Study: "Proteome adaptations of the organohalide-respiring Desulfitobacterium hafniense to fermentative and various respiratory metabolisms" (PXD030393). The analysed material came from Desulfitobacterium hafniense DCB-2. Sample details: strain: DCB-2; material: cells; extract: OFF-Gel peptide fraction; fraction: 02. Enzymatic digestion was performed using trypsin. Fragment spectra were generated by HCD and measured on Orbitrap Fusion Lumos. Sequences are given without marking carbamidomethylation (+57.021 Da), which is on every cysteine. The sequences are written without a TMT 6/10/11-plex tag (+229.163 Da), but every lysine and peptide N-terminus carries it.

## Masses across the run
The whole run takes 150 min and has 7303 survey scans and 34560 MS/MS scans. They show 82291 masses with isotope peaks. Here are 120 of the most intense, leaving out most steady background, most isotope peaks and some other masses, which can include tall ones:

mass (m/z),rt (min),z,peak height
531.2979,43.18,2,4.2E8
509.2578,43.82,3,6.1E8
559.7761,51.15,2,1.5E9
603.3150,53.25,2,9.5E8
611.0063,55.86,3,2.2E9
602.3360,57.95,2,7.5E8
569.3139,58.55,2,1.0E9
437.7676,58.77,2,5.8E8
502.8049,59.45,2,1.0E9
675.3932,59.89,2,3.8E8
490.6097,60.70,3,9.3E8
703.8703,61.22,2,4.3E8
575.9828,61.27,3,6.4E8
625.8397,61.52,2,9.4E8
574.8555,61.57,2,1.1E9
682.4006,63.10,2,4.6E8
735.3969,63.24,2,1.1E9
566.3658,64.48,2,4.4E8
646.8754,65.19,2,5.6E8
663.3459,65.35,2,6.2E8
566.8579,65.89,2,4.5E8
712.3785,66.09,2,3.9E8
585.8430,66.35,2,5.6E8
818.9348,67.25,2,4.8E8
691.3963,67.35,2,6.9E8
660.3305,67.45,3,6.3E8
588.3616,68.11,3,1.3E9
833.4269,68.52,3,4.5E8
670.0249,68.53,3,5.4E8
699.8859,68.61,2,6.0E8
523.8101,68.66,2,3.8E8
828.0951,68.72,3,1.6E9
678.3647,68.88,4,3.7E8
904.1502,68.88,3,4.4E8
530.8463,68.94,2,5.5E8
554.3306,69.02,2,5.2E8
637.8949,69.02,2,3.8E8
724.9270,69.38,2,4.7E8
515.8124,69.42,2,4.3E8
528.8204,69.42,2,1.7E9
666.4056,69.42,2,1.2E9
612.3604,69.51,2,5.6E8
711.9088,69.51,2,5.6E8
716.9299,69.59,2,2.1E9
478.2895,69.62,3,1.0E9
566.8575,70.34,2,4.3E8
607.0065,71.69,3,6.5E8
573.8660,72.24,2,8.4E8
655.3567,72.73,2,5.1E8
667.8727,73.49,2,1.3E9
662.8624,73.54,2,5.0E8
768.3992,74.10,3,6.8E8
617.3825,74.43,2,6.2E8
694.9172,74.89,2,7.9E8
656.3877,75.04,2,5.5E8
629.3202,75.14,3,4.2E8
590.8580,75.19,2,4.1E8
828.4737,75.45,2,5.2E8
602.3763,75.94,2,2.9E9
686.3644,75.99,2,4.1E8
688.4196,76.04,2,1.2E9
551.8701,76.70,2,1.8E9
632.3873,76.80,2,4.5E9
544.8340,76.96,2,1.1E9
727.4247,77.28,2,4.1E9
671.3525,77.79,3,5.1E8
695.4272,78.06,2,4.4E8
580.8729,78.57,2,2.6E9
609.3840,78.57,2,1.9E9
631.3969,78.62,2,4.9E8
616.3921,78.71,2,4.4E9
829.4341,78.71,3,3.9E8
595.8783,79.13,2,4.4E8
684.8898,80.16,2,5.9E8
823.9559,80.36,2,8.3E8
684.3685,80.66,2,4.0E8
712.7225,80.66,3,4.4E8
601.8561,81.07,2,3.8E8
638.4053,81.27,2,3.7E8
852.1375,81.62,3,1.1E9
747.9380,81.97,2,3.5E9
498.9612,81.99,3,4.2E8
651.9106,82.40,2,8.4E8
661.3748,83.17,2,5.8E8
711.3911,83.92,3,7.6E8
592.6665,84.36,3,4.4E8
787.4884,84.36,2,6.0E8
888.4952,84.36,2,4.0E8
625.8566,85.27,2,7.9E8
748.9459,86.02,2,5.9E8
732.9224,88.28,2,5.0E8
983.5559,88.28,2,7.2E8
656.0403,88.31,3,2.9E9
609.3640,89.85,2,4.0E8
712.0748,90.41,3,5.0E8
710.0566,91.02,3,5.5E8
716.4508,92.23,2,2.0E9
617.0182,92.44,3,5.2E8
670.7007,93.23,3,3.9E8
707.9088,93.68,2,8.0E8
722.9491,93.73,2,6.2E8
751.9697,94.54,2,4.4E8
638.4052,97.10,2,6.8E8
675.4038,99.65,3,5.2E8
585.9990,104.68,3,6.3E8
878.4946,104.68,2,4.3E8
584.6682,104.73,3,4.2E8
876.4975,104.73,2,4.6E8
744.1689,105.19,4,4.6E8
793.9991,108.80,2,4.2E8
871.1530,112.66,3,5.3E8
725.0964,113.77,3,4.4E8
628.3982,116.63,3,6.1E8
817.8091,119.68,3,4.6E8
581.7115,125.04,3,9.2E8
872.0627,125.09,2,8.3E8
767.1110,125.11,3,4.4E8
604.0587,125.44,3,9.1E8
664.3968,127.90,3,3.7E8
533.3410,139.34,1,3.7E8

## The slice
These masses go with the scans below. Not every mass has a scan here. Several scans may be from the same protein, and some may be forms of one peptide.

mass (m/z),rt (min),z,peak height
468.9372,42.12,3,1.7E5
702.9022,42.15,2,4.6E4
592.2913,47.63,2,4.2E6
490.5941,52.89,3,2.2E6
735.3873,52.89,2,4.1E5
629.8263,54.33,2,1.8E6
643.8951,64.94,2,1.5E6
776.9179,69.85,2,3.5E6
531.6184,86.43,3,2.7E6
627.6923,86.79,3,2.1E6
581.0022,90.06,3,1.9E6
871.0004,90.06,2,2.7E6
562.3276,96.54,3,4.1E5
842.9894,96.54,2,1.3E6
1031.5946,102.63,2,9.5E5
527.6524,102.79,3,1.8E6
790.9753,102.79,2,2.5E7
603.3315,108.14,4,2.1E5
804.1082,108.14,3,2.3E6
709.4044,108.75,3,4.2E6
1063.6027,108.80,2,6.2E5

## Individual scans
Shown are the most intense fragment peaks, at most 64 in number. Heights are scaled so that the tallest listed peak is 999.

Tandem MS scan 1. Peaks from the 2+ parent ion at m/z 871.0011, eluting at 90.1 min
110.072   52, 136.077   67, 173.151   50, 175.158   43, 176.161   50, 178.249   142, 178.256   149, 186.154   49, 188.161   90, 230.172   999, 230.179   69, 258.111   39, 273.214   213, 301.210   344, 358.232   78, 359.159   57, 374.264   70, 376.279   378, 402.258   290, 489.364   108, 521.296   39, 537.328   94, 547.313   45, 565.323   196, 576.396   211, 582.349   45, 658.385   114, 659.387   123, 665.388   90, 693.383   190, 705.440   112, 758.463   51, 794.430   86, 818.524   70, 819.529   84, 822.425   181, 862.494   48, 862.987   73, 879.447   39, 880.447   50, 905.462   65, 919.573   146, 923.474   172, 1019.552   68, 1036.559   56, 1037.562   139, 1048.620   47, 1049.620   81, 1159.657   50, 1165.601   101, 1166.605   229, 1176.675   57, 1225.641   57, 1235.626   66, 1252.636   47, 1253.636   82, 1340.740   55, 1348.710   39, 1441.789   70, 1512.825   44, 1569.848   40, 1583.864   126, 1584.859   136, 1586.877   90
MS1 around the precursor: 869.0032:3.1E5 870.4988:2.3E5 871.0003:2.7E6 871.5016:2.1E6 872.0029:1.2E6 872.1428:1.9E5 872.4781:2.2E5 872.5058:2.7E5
Peak assignments: cleaved tag (230.17); y1 (376.28); b1 (301.21); b2 (402.26); a1 (273.21); y3 (576.40); b3 (565.32); b4 (693.38); b5 (822.43); b6 (923.47); y6 (919.57); y4 (705.44); y2 (489.36); b8 (1165.60); a3 (537.33); a4 (665.39); a5 (794.43); y5 (818.52); a2 (374.26); Imm-Y (136.08); b6-18 (905.46); internal QET (359.16); y8 (1176.68); b7 (1036.56); y8-17 (1159.66); precursor-17^2+ (862.49); y7 (1048.62); b9 (1252.64); b3-18 (547.31); internal QE (258.11)
Suggested sequence: ATYQETLESLK (0.99)
Protein: UDP-N-acetylglucosamine--N-acetylmuramyl-(pentapeptide) pyrophosphoryl-undecaprenol N-acetylglucosamine transferase (murG, B8FT56)

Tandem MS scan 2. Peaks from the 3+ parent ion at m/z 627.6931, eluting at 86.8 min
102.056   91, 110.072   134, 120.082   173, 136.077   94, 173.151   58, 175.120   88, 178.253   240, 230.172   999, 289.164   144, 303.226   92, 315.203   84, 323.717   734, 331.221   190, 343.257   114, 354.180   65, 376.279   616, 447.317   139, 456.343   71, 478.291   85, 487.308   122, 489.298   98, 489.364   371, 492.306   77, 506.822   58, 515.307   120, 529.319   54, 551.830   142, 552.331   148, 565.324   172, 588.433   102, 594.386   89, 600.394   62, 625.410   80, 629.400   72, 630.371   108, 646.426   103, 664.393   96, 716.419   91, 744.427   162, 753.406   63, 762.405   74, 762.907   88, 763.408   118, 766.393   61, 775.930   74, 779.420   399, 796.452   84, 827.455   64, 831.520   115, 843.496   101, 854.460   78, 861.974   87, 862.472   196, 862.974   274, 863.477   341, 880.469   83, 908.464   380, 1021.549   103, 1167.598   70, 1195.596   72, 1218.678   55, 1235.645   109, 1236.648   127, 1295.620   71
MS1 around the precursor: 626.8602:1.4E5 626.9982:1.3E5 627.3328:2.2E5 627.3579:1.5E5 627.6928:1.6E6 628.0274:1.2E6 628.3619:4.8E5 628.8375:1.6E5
Peak assignments: cleaved tag (230.17); y3^2+ (323.72); y1 (376.28); b5 (779.42); b6 (908.46); b1 (331.22); Imm-F (120.08); b3 (565.32); y4-17 (744.43); y7^2+ isotope (552.33); y7^2+ (551.83); b9 isotope (1236.65); y6^2+ (487.31); b9 (1235.65); b7 (1021.55); y3 (646.43); y5-17 (843.50); b4 (664.39); a1 (303.23); Imm-E (102.06); b2 (478.29); y3-17^2+ (315.20); a6 (880.47); y11^2+ (775.93); y3-17 (629.40); b11^2+ (753.41)
Suggested sequence: TFSVDEIVDNRK (0.99)
Protein: Uncharacterized protein (Dhaf_4181, B8FTU7)

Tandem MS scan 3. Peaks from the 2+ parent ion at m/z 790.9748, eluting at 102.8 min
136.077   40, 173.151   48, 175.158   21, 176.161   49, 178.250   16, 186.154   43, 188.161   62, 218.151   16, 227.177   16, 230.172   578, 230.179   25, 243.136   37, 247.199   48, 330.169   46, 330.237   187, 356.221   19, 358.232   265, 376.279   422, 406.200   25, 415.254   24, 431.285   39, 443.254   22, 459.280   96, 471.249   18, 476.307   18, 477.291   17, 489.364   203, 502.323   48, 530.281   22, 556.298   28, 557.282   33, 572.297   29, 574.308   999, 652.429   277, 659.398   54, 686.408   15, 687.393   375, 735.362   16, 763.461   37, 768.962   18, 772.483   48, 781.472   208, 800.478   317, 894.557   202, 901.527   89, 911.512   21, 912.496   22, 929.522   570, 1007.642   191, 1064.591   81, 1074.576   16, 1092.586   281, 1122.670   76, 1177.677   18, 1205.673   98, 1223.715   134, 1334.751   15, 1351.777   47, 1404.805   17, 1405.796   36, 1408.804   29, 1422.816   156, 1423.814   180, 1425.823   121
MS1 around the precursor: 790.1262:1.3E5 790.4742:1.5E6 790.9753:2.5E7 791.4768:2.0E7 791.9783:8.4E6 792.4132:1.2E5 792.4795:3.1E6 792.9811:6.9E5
Peak assignments: b3 (574.31); cleaved tag (230.17); b6 (929.52); y1 (376.28); b4 (687.39); b5 (800.48); b7 (1092.59); y3 (652.43); b1 (358.23); y4 (781.47); y2 (489.36); y5 (894.56); y6 (1007.64); a1 (330.24); y8 (1223.72); b8 (1205.67); b2 (459.28); a6 (901.53); a7 (1064.59); y7 (1122.67); a4 (659.40); a5 (772.48); internal TDI (330.17); Imm-Y (136.08); a2 (431.29); internal LE (243.14); y4-18 (763.46); b3-17 (557.28); b3-18 (556.30); internal LEY (406.20); internal TDIL (443.25); b6-17 (912.50); b6-18 (911.51); internal ILE (356.22); a8 (1177.68); internal DILE (471.25); internal IL (227.18); b7-18 (1074.58)
Suggested sequence: QTDILEYIK (0.99)
Protein: LexA repressor (lexA, B8FWD3)

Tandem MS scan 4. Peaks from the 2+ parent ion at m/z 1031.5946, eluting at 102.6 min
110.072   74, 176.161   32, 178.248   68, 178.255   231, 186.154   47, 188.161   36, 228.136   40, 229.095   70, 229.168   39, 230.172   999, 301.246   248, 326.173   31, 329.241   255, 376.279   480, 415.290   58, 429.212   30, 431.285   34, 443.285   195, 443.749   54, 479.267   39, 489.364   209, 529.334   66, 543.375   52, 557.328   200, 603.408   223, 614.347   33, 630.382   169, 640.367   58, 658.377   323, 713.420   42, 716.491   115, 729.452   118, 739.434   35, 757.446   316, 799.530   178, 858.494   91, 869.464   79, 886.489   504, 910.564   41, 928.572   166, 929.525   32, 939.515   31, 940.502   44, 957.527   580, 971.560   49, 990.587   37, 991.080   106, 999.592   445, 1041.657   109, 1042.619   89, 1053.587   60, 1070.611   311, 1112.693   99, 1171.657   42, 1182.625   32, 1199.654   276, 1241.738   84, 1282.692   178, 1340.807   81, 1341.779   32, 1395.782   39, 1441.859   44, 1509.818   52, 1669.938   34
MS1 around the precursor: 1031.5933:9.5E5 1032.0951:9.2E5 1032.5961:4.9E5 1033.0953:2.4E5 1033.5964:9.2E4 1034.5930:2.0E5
Peak assignments: cleaved tag (230.17); b7 (957.53); b6 (886.49); y1 (376.28); precursor-64^2+ (999.59); b4 (658.38); b5 (757.45); b8 (1070.61); b9 (1199.65); b1 (329.24); a1 (301.25); y3 (603.41); y2 (489.36); b3 (557.33); b2 (443.29); y5-64 (799.53); b10-64 (1282.69); a4 (630.38); y6-64 (928.57); a5 (729.45); y4 (716.49); y7-64 (1041.66); y8-64 (1112.69); a6 (858.49); a8 (1042.62); y9-64 (1241.74); y10-64 (1340.81); b6-17 (869.46); internal NN (229.10); a3 (529.33); b8-17 (1053.59); a2 (415.29); b4-18 (640.37); b12-64 (1509.82); y11-64 (1441.86); b7-17 (940.50); a9 (1171.66); internal IN (228.14); b11-64 (1395.78); b5-18 (739.43); y13-64 (1669.94); b9-17 (1182.63); b7-18 (939.52); internal NNTV (429.21)
Suggested sequence: VNNTVEAIEM(+15.99)INIK (0.99)
Protein: Methyl-accepting chemotaxis sensory transducer with Cache sensor (Dhaf_3311, B8G2H9)

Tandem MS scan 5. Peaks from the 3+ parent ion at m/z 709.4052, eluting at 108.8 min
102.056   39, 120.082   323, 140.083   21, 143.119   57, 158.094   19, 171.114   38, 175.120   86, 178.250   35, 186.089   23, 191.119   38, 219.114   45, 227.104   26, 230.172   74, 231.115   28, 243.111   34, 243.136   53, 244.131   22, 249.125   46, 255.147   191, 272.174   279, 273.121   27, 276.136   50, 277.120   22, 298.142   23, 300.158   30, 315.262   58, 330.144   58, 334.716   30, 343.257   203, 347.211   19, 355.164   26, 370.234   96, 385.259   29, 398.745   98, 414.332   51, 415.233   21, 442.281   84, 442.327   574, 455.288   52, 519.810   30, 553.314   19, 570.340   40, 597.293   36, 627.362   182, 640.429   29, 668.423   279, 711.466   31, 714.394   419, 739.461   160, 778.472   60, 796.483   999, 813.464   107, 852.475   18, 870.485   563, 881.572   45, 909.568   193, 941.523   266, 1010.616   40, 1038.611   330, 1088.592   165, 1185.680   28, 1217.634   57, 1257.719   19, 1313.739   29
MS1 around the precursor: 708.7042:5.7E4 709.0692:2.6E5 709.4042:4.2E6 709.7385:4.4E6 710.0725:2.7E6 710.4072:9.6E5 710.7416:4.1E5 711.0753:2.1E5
Peak assignments: b6 (796.48); b2 (442.33); y9 (870.49); y7 (714.39); b8 (1038.61); Imm-F (120.08); b4 (668.42); y2 (272.17); y10 (941.52); b1 (343.26); b7 (909.57); y2-17 (255.15); y6 (627.36); y11 (1088.59); b5 (739.46); y8 (813.46); y1 (175.12); y4 (442.28); cleaved tag (230.17); b6-18 (778.47); internal SGQG (330.14); a1 (315.26); internal GL-28 (143.12); y12 (1217.63); internal LE (243.14); a2 (414.33); internal FAG (276.14); internal EF-28 (249.13); a7 (881.57); internal FA (219.11); y5 (570.34); a8 (1010.62); Imm-E (102.06); internal GL (171.11); internal FA-28 (191.12); internal PEAGLE (597.29); internal GQG (243.11); a5 (711.47); internal GLE (300.16); a4 (640.43); y3 (385.26); b11 (1313.74); b9 (1185.68); internal SGQ (273.12); internal PE (227.10); internal PEAG (355.16); internal GQ (186.09); internal PEA (298.14); internal EF (277.12); internal GVS (244.13); y1-17 (158.09); y5-17 (553.31); y9-18 (852.48)
Suggested sequence: LVPEAGLEFAGVSGQGLPR (0.99)
Protein: UDP-N-acetylglucosamine--N-acetylmuramyl-(pentapeptide) pyrophosphoryl-undecaprenol N-acetylglucosamine transferase (murG, B8FT56)

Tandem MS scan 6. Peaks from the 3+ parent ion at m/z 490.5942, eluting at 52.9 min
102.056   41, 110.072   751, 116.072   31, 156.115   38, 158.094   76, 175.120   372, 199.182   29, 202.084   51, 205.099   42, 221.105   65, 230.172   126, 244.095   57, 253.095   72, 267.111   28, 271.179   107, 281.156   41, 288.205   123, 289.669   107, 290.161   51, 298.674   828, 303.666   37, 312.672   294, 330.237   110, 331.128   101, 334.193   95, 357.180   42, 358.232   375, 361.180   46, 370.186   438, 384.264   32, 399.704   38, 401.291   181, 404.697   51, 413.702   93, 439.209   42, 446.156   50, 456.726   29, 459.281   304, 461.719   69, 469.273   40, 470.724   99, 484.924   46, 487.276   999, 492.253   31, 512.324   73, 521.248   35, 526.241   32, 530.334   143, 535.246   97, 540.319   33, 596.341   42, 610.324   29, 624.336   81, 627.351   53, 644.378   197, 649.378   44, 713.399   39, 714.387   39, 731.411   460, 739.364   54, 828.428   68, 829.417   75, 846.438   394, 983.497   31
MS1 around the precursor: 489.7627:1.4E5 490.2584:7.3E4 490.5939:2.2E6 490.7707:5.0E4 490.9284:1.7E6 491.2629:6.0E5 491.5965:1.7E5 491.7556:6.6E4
Peak assignments: b2 (487.28); Imm-H (110.07); y6 (731.41); b4^2+ (370.19); y7 (846.44); b1 (358.23); y1 (175.12); a2 (459.28); b3^2+ (312.67); y5 (644.38); y3 (401.29); y4 (530.33); cleaved tag (230.17); y2 (288.21); a1 (330.24); y2-17 (271.18); internal SNE (331.13); b6^2+ (470.72); b7^2+ (535.25); b5^2+ (413.70); b3 (624.34); y1-17 (158.09); y7-17 (829.42); y4-18 (512.32); internal HD (253.10); b6-18^2+ (461.72); y7-18 (828.43); internal NE (244.10); b4 (739.36); y5-17 (627.35); b5-18^2+ (404.70); internal SN (202.08); internal DSNE (446.16); precursor-17^3+ (484.92); b4-18^2+ (361.18); a3 (596.34); internal NEL (357.18); Imm-E (102.06); y6-18 (713.40); y6-17 (714.39); b3-18^2+ (303.67); b7-18^2+ (526.24); y3-17 (384.26); y8^2+ (492.25); y8 (983.50); internal EH (267.11)
Suggested sequence: QEHDSNELLR (0.99)
Protein: Phosphonate ABC transporter, periplasmic phosphonate-binding protein (Dhaf_1232, B8G174)

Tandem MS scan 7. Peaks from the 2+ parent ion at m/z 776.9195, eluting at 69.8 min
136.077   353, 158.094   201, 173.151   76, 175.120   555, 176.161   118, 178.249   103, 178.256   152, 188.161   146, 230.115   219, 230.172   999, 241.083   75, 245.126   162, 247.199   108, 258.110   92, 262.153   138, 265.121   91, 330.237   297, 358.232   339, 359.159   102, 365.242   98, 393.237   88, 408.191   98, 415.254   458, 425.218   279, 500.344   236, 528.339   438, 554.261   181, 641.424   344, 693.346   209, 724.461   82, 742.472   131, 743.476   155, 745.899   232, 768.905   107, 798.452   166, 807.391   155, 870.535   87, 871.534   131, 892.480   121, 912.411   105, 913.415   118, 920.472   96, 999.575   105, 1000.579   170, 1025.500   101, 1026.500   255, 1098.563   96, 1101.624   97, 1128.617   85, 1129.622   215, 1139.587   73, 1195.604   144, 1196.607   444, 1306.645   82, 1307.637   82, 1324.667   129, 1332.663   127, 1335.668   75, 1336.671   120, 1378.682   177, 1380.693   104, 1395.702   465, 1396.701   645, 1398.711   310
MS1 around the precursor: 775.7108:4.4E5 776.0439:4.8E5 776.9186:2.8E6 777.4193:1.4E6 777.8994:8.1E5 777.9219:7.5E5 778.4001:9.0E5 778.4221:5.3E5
Peak assignments: cleaved tag (230.17); y1 (175.12); b2 (415.25); b3 (528.34); Imm-Y (136.08); b4 (641.42); b1 (358.23); a1 (330.24); y3 (425.22); a3 (500.34); internal TQ (230.12); y1-17 (158.09); y4 (554.26); y2-17 (245.13); y10 (1195.60); y2 (262.15); b5 (742.47); y7 isotope (913.42); y7 (912.41); b7 (999.58); internal TQE (359.16); y8 (1025.50); y3-17 (408.19); internal QE (258.11); b6 (870.54); b8 (1128.62); b5-18 (724.46)
Suggested sequence: QGILTQEEYSR (0.99)
Protein: SHOCT domain-containing protein (Dhaf_1384, B8G2C2)

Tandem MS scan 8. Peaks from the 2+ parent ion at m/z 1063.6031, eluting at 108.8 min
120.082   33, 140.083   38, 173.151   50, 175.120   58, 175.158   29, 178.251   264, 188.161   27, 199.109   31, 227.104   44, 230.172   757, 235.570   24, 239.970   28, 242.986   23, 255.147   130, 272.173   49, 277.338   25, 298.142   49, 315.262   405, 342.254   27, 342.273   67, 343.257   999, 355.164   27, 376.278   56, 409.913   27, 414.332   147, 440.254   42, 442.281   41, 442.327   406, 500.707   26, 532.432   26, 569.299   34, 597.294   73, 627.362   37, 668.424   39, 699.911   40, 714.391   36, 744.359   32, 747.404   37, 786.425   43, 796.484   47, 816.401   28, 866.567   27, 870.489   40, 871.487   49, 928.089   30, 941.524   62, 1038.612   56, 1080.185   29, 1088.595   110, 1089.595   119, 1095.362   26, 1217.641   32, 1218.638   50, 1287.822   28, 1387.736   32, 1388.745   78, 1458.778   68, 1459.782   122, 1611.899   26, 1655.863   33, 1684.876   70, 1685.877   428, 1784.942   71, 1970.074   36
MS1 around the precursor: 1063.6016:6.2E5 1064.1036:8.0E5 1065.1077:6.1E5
Same neutral mass as scan 5, in a different charge state and at about the same time. Shared peaks include that scan's y2, y4, y6, y7, y9, y10, y11 and y12.
Peak assignments: b1 (343.26); cleaved tag (230.17); b2 (442.33); a1 (315.26); a2 (414.33); y2-17 (255.15); y11 isotope (1089.60); y11 (1088.60); internal PEAGLE (597.29); y17 (1684.88); y15 (1458.78); y10 (941.52); y1 (175.12); b8 (1038.61); internal PEA (298.14); y2 (272.17); b6 (796.48); internal PE (227.10); y4 (442.28); y9 (870.49); b4 (668.42); y6 (627.36); y7 (714.39); Imm-F (120.08); y12 (1217.64); y14 (1387.74); internal PE-28 (199.11); internal PEAG (355.16)
Suggested sequence: LVPEAGLEFAGVSGQGLPR (0.99)
Protein: UDP-N-acetylglucosamine--N-acetylmuramyl-(pentapeptide) pyrophosphoryl-undecaprenol N-acetylglucosamine transferase (murG, B8FT56)

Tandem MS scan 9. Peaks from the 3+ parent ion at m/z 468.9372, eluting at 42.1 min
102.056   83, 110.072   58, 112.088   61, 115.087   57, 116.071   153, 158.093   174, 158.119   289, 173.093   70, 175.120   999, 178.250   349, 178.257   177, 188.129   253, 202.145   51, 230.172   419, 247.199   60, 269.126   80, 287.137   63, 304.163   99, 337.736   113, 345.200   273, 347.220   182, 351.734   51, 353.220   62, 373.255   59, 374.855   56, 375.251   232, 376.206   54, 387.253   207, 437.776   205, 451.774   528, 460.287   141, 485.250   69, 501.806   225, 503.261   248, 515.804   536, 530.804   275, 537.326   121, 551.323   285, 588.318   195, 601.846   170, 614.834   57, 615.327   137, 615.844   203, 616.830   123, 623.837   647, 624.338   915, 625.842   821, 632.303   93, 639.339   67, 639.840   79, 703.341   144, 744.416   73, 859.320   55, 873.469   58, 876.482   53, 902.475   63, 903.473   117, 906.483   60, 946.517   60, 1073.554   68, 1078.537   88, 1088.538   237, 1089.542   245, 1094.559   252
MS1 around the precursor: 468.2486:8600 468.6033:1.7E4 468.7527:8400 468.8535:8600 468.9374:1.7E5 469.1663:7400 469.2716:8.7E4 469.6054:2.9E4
Peak assignments: y1 (175.12); b5^2+ (515.80); b4^2+ (451.77); cleaved tag (230.17); b6^2+ (551.32); y7^2+ (530.80); b1 (345.20); y4 (503.26); b3^2+ (387.25); b7^2+ (615.84); y1-17 (158.09); y6 (703.34); y2 (304.16); y5 (632.30); Imm-E (102.06); y4-18 (485.25); y2-17 (287.14); Imm-R-17 (112.09); b2^2+ (351.73)
Suggested sequence: DKAEQAER (0.99)
Protein: Phosphonate ABC transporter, periplasmic phosphonate-binding protein (Dhaf_1232, B8G174)

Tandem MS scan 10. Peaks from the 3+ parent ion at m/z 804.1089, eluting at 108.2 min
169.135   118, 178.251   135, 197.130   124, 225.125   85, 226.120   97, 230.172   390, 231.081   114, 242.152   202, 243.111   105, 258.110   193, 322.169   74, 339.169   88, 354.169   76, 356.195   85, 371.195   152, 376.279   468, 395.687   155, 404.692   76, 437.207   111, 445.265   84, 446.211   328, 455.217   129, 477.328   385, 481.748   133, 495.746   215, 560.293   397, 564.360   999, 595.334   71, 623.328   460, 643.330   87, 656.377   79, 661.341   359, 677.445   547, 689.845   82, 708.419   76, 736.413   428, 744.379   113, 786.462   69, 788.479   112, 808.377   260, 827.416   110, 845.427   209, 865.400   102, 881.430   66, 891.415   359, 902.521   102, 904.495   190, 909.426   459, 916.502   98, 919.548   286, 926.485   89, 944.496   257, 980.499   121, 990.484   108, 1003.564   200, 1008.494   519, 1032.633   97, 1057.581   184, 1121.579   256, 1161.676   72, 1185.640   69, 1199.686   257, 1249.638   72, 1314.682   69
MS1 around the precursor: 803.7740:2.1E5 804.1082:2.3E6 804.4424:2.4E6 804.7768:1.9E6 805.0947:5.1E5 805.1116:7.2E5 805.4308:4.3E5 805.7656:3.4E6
Peak assignments: y3 (564.36); y4 (677.45); b7 (1008.49); y1 (376.28); b6 (909.43); b3 (560.29); cleaved tag (230.17); y2 (477.33); b4 (661.34); b6-18 (891.42); y6 (919.55); b5 (808.38); b7-64 (944.50); b8 (1121.58); b6-64 (845.43); internal LQ (242.15); internal QE (258.11); b8-64 (1057.58); internal LQE (371.20); a7 (980.50); b5-64 (744.38); y5-17 (788.48); b7-18 (990.48); internal NQ (243.11); y6-17 (902.52); y7 (1032.63); b4-18 (643.33); internal LNQ (356.20); b2 (445.27); b9 (1249.64); y8 (1161.68); b9-64 (1185.64); b10-64 (1314.68); a6 (881.43)
Suggested sequence: SQDTM(+15.99)TVLQELNQLSTK (0.99)
Protein: Methyl-accepting chemotaxis sensory transducer with Cache sensor (Dhaf_3311, B8G2H9)

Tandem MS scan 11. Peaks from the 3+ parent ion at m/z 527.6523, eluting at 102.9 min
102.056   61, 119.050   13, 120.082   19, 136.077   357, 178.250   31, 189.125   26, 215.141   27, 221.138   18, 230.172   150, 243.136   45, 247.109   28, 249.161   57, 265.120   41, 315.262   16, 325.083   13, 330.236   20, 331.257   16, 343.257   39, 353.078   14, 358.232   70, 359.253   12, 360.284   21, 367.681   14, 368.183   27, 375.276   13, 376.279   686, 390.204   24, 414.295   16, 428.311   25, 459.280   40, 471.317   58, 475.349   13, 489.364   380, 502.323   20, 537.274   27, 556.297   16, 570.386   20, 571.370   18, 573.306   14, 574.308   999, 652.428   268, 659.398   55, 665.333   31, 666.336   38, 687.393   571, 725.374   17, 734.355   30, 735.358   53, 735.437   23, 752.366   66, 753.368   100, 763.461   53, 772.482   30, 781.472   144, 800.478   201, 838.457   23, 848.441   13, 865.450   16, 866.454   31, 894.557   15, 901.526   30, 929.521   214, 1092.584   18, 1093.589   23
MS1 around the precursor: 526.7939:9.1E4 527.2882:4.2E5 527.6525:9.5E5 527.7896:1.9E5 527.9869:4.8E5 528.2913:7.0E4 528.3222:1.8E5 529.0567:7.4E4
The same neutral mass as scan 3, in a different charge state and at about the same time. Shared peaks include scan 3's b5, b6, b7, y1, y2, y3, y4 and y5.
Peak assignments: b3 (574.31); y1 (376.28); b4 (687.39); y2 (489.36); Imm-Y (136.08); y3 (652.43); b6 (929.52); b5 (800.48); cleaved tag (230.17); y4 (781.47); b1 (358.23); Imm-E (102.06); a4 (659.40); y4-18 (763.46); internal LE (243.14); b2 (459.28); a5 (772.48); a6 (901.53); internal LE-28 (215.14); b7 isotope (1093.59); a1 (330.24); b7 (1092.58); b3-18 (556.30); y5 (894.56); y1-17 (359.25)
Suggested sequence: QTDILEYIK (0.99)
Protein: LexA repressor (lexA, B8FWD3)

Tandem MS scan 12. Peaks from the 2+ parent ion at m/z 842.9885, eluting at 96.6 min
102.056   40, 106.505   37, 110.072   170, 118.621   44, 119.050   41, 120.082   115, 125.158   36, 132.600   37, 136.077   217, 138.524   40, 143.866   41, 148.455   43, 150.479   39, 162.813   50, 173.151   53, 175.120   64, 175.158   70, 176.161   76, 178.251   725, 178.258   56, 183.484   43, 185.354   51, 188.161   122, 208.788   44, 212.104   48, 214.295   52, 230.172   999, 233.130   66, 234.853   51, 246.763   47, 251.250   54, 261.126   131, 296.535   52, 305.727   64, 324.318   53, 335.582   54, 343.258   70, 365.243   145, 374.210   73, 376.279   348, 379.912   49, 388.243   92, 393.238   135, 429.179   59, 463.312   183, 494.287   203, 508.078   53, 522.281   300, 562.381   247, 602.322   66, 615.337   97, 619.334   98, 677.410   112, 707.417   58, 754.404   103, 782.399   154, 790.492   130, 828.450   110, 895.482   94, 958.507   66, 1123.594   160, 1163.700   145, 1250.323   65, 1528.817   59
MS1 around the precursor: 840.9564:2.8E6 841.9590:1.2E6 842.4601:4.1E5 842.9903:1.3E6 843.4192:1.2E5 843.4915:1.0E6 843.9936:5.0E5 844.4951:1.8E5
Peak assignments: cleaved tag (230.17); y1 (376.28); b2 (522.28); y3 (562.38); Imm-Y (136.08); a2 (494.29); y2 (463.31); b7 (1123.59); b4 (782.40); y8 (1163.70); a1 (365.24); b1 (393.24); y5 (790.49); y4 (677.41); a4 (754.40); b3 (619.33); b5 (895.48); internal PYI (374.21); internal PYIID (602.32); Imm-E (102.06)
Suggested sequence: YEPYIIDVSK (0.99)
Protein: Uncharacterized protein (Dhaf_4181, B8FTU7)

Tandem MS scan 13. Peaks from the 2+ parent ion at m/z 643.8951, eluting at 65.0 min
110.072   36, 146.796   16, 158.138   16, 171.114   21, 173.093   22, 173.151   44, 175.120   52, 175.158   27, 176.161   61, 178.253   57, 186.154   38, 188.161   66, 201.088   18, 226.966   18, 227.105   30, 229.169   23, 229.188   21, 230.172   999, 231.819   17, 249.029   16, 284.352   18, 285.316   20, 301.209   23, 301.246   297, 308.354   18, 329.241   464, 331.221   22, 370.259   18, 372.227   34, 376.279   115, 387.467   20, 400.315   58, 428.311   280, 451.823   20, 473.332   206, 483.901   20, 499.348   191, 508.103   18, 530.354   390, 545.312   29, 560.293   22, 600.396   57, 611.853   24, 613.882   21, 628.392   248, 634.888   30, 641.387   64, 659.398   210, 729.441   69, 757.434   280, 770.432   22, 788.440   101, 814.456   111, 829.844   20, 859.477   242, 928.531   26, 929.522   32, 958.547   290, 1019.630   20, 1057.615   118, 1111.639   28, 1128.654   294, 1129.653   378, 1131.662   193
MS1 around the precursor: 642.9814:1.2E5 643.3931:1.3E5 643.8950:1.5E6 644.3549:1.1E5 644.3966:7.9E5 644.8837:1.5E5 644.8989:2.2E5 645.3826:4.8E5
Peak assignments: cleaved tag (230.17); b1 (329.24); y3 (530.35); a1 (301.25); y7 (958.55); b2 (428.31); b5 (757.43); b4 (628.39); y6 (859.48); y4 (659.40); y2 (473.33); b3 (499.35); y1 (376.28); b6 (814.46); y5 (788.44); a5 (729.44); y4-18 (641.39); a2 (400.32); a4 (600.40); precursor-18^2+ (634.89); y5-18 (770.43); internal AE-28 (173.09); internal VA (171.11); internal AE (201.09)
Suggested sequence: VVAEEGPK (0.99)
Protein: 3-demethylubiquinone-9 3-methyltransferase (Dhaf_1590, B8FPB4)

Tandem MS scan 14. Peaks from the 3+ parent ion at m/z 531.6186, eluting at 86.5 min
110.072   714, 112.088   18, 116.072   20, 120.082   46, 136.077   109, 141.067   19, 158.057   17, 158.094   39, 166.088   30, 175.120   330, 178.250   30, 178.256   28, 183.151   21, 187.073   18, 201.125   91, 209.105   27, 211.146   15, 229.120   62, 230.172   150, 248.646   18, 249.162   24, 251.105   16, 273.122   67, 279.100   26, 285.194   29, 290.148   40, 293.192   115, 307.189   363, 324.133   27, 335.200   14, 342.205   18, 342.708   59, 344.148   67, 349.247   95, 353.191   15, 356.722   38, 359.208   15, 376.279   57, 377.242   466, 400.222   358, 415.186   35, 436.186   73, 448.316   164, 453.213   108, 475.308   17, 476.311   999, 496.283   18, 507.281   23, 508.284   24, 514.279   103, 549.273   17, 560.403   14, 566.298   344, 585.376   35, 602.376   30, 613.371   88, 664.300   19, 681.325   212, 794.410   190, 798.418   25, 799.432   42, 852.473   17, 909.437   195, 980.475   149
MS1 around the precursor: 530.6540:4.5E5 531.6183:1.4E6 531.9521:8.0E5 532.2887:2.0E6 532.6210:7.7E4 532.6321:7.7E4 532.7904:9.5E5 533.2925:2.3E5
Peak assignments: b2 (476.31); Imm-H (110.07); b1 (377.24); b3^2+ (307.19); b5^2+ (400.22); y4 (566.30); y1 (175.12); y5 (681.33); y7 (909.44); y6 (794.41); a2 (448.32); cleaved tag (230.17); y8 (980.48); Imm-Y (136.08); y3 (453.21); b7^2+ (514.28); a1 (349.25); internal DL-28 (201.13); b3 (613.37); y3-17 (436.19); y2-17 (273.12); internal DLD (344.15); internal DL (229.12); b4^2+ (342.71); Imm-F (120.08); b5 (799.43); y2 (290.15); y1-17 (158.09); a3 (585.38); internal ADLD (415.19); internal HAD (324.13); internal HA (209.11); internal YD (279.10); y5-17 (664.30); internal AD (187.07); internal LDL (342.21); Imm-R-17 (112.09); y4-17 (549.27); internal YD-28 (251.11)
Suggested sequence: FVHADLDLYDR (0.99)
Protein: Phosphonate ABC transporter, periplasmic phosphonate-binding protein (Dhaf_1232, B8G174)

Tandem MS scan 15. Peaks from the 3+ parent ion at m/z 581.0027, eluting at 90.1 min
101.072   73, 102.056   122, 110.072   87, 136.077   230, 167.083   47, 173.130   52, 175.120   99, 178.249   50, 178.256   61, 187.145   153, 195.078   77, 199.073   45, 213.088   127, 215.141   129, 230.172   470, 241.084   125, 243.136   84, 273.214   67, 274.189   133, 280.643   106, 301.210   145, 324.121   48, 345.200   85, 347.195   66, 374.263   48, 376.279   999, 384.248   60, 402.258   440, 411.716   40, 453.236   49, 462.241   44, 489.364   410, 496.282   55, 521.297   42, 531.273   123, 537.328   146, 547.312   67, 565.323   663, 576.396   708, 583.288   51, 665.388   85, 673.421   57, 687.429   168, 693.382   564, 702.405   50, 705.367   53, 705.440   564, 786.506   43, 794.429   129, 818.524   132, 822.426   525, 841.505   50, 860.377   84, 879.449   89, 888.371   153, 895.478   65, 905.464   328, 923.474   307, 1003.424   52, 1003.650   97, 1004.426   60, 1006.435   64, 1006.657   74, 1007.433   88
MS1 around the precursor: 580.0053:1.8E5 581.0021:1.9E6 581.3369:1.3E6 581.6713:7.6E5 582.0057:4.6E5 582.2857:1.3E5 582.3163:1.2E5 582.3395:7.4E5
Same neutral mass as scan 1, at another charge and at about the same time. The peaks in common include scan 1's b4, b5, b6, y1, y2, y3, y4 and y5.
Peak assignments: y1 (376.28); y3 (576.40); b3 (565.32); b4 (693.38); y4 (705.44); b5 (822.43); cleaved tag (230.17); b2 (402.26); y2 (489.36); b6-18 (905.46); b6 (923.47); Imm-Y (136.08); y4-18 (687.43); internal TL-28 (187.15); a3 (537.33); b1 (301.21); y5 (818.52); internal TL (215.14); a5 (794.43); Imm-E (102.06); a4 (665.39); internal LE (243.14); Imm-Q (101.07); a1 (273.21); b3-18 (547.31); a6 (895.48); b2-18 (384.25); a2 (374.26)
Suggested sequence: ATYQETLESLK (0.99)
Protein: UDP-N-acetylglucosamine--N-acetylmuramyl-(pentapeptide) pyrophosphoryl-undecaprenol N-acetylglucosamine transferase (murG, B8FT56)

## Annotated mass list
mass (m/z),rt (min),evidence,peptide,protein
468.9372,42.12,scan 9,DKAEQAER,"Phosphonate ABC transporter, periplasmic phosphonate-binding protein (B8G174)"
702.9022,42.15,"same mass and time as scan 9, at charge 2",DKAEQAER,"Phosphonate ABC transporter, periplasmic phosphonate-binding protein (B8G174)"
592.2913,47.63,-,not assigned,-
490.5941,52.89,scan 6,QEHDSNELLR,"Phosphonate ABC transporter, periplasmic phosphonate-binding protein (B8G174)"
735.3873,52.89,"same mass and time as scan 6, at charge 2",QEHDSNELLR,"Phosphonate ABC transporter, periplasmic phosphonate-binding protein (B8G174)"
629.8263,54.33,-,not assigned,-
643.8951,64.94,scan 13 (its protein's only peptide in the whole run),VVAEEGPK,3-demethylubiquinone-9 3-methyltransferase (B8FPB4) (rests on one peptide)
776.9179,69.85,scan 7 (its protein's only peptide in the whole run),QGILTQEEYSR,SHOCT domain-containing protein (B8G2C2) (rests on one peptide)
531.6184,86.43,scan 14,FVHADLDLYDR,"Phosphonate ABC transporter, periplasmic phosphonate-binding protein (B8G174)"
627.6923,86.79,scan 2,TFSVDEIVDNRK,Uncharacterized protein (B8FTU7)
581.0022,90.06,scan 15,ATYQETLESLK,murG
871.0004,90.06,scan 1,ATYQETLESLK,murG
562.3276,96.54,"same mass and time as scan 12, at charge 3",YEPYIIDVSK,Uncharacterized protein (B8FTU7)
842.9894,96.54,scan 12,YEPYIIDVSK,Uncharacterized protein (B8FTU7)
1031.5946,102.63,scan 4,VNNTVEAIEM(+15.99)INIK,Methyl-accepting chemotaxis sensory transducer with Cache sensor (B8G2H9)
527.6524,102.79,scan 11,QTDILEYIK,lexA
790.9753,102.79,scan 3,QTDILEYIK,lexA
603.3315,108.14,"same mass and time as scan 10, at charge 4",SQDTM(+15.99)TVLQELNQLSTK,Methyl-accepting chemotaxis sensory transducer with Cache sensor (B8G2H9)
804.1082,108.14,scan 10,SQDTM(+15.99)TVLQELNQLSTK,Methyl-accepting chemotaxis sensory transducer with Cache sensor (B8G2H9)
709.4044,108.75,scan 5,LVPEAGLEFAGVSGQGLPR,murG
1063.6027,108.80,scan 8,LVPEAGLEFAGVSGQGLPR,murG

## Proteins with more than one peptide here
- Scans 1, 5, 8 and 15: 2 peptides of UDP-N-acetylglucosamine--N-acetylmuramyl-(pentapeptide) pyrophosphoryl-undecaprenol N-acetylglucosamine transferase (murG, B8FT56). These scans cover residues 46-64 and 228-238 of its 369 residues.
- Scans 2 and 12: 2 peptides of Uncharacterized protein (Dhaf_4181, B8FTU7). These scans cover residues 206-215 and 301-312 of its 440 residues.
- Scans 4 and 10: 2 peptides of Methyl-accepting chemotaxis sensory transducer with Cache sensor (Dhaf_3311, B8G2H9). These scans cover residues 475-505 of its 695 residues.
- Scans 6, 9 and 14: 3 peptides of Phosphonate ABC transporter, periplasmic phosphonate-binding protein (Dhaf_1232, B8G174). These scans cover residues 56-65, 130-137 and 300-310 of its 321 residues.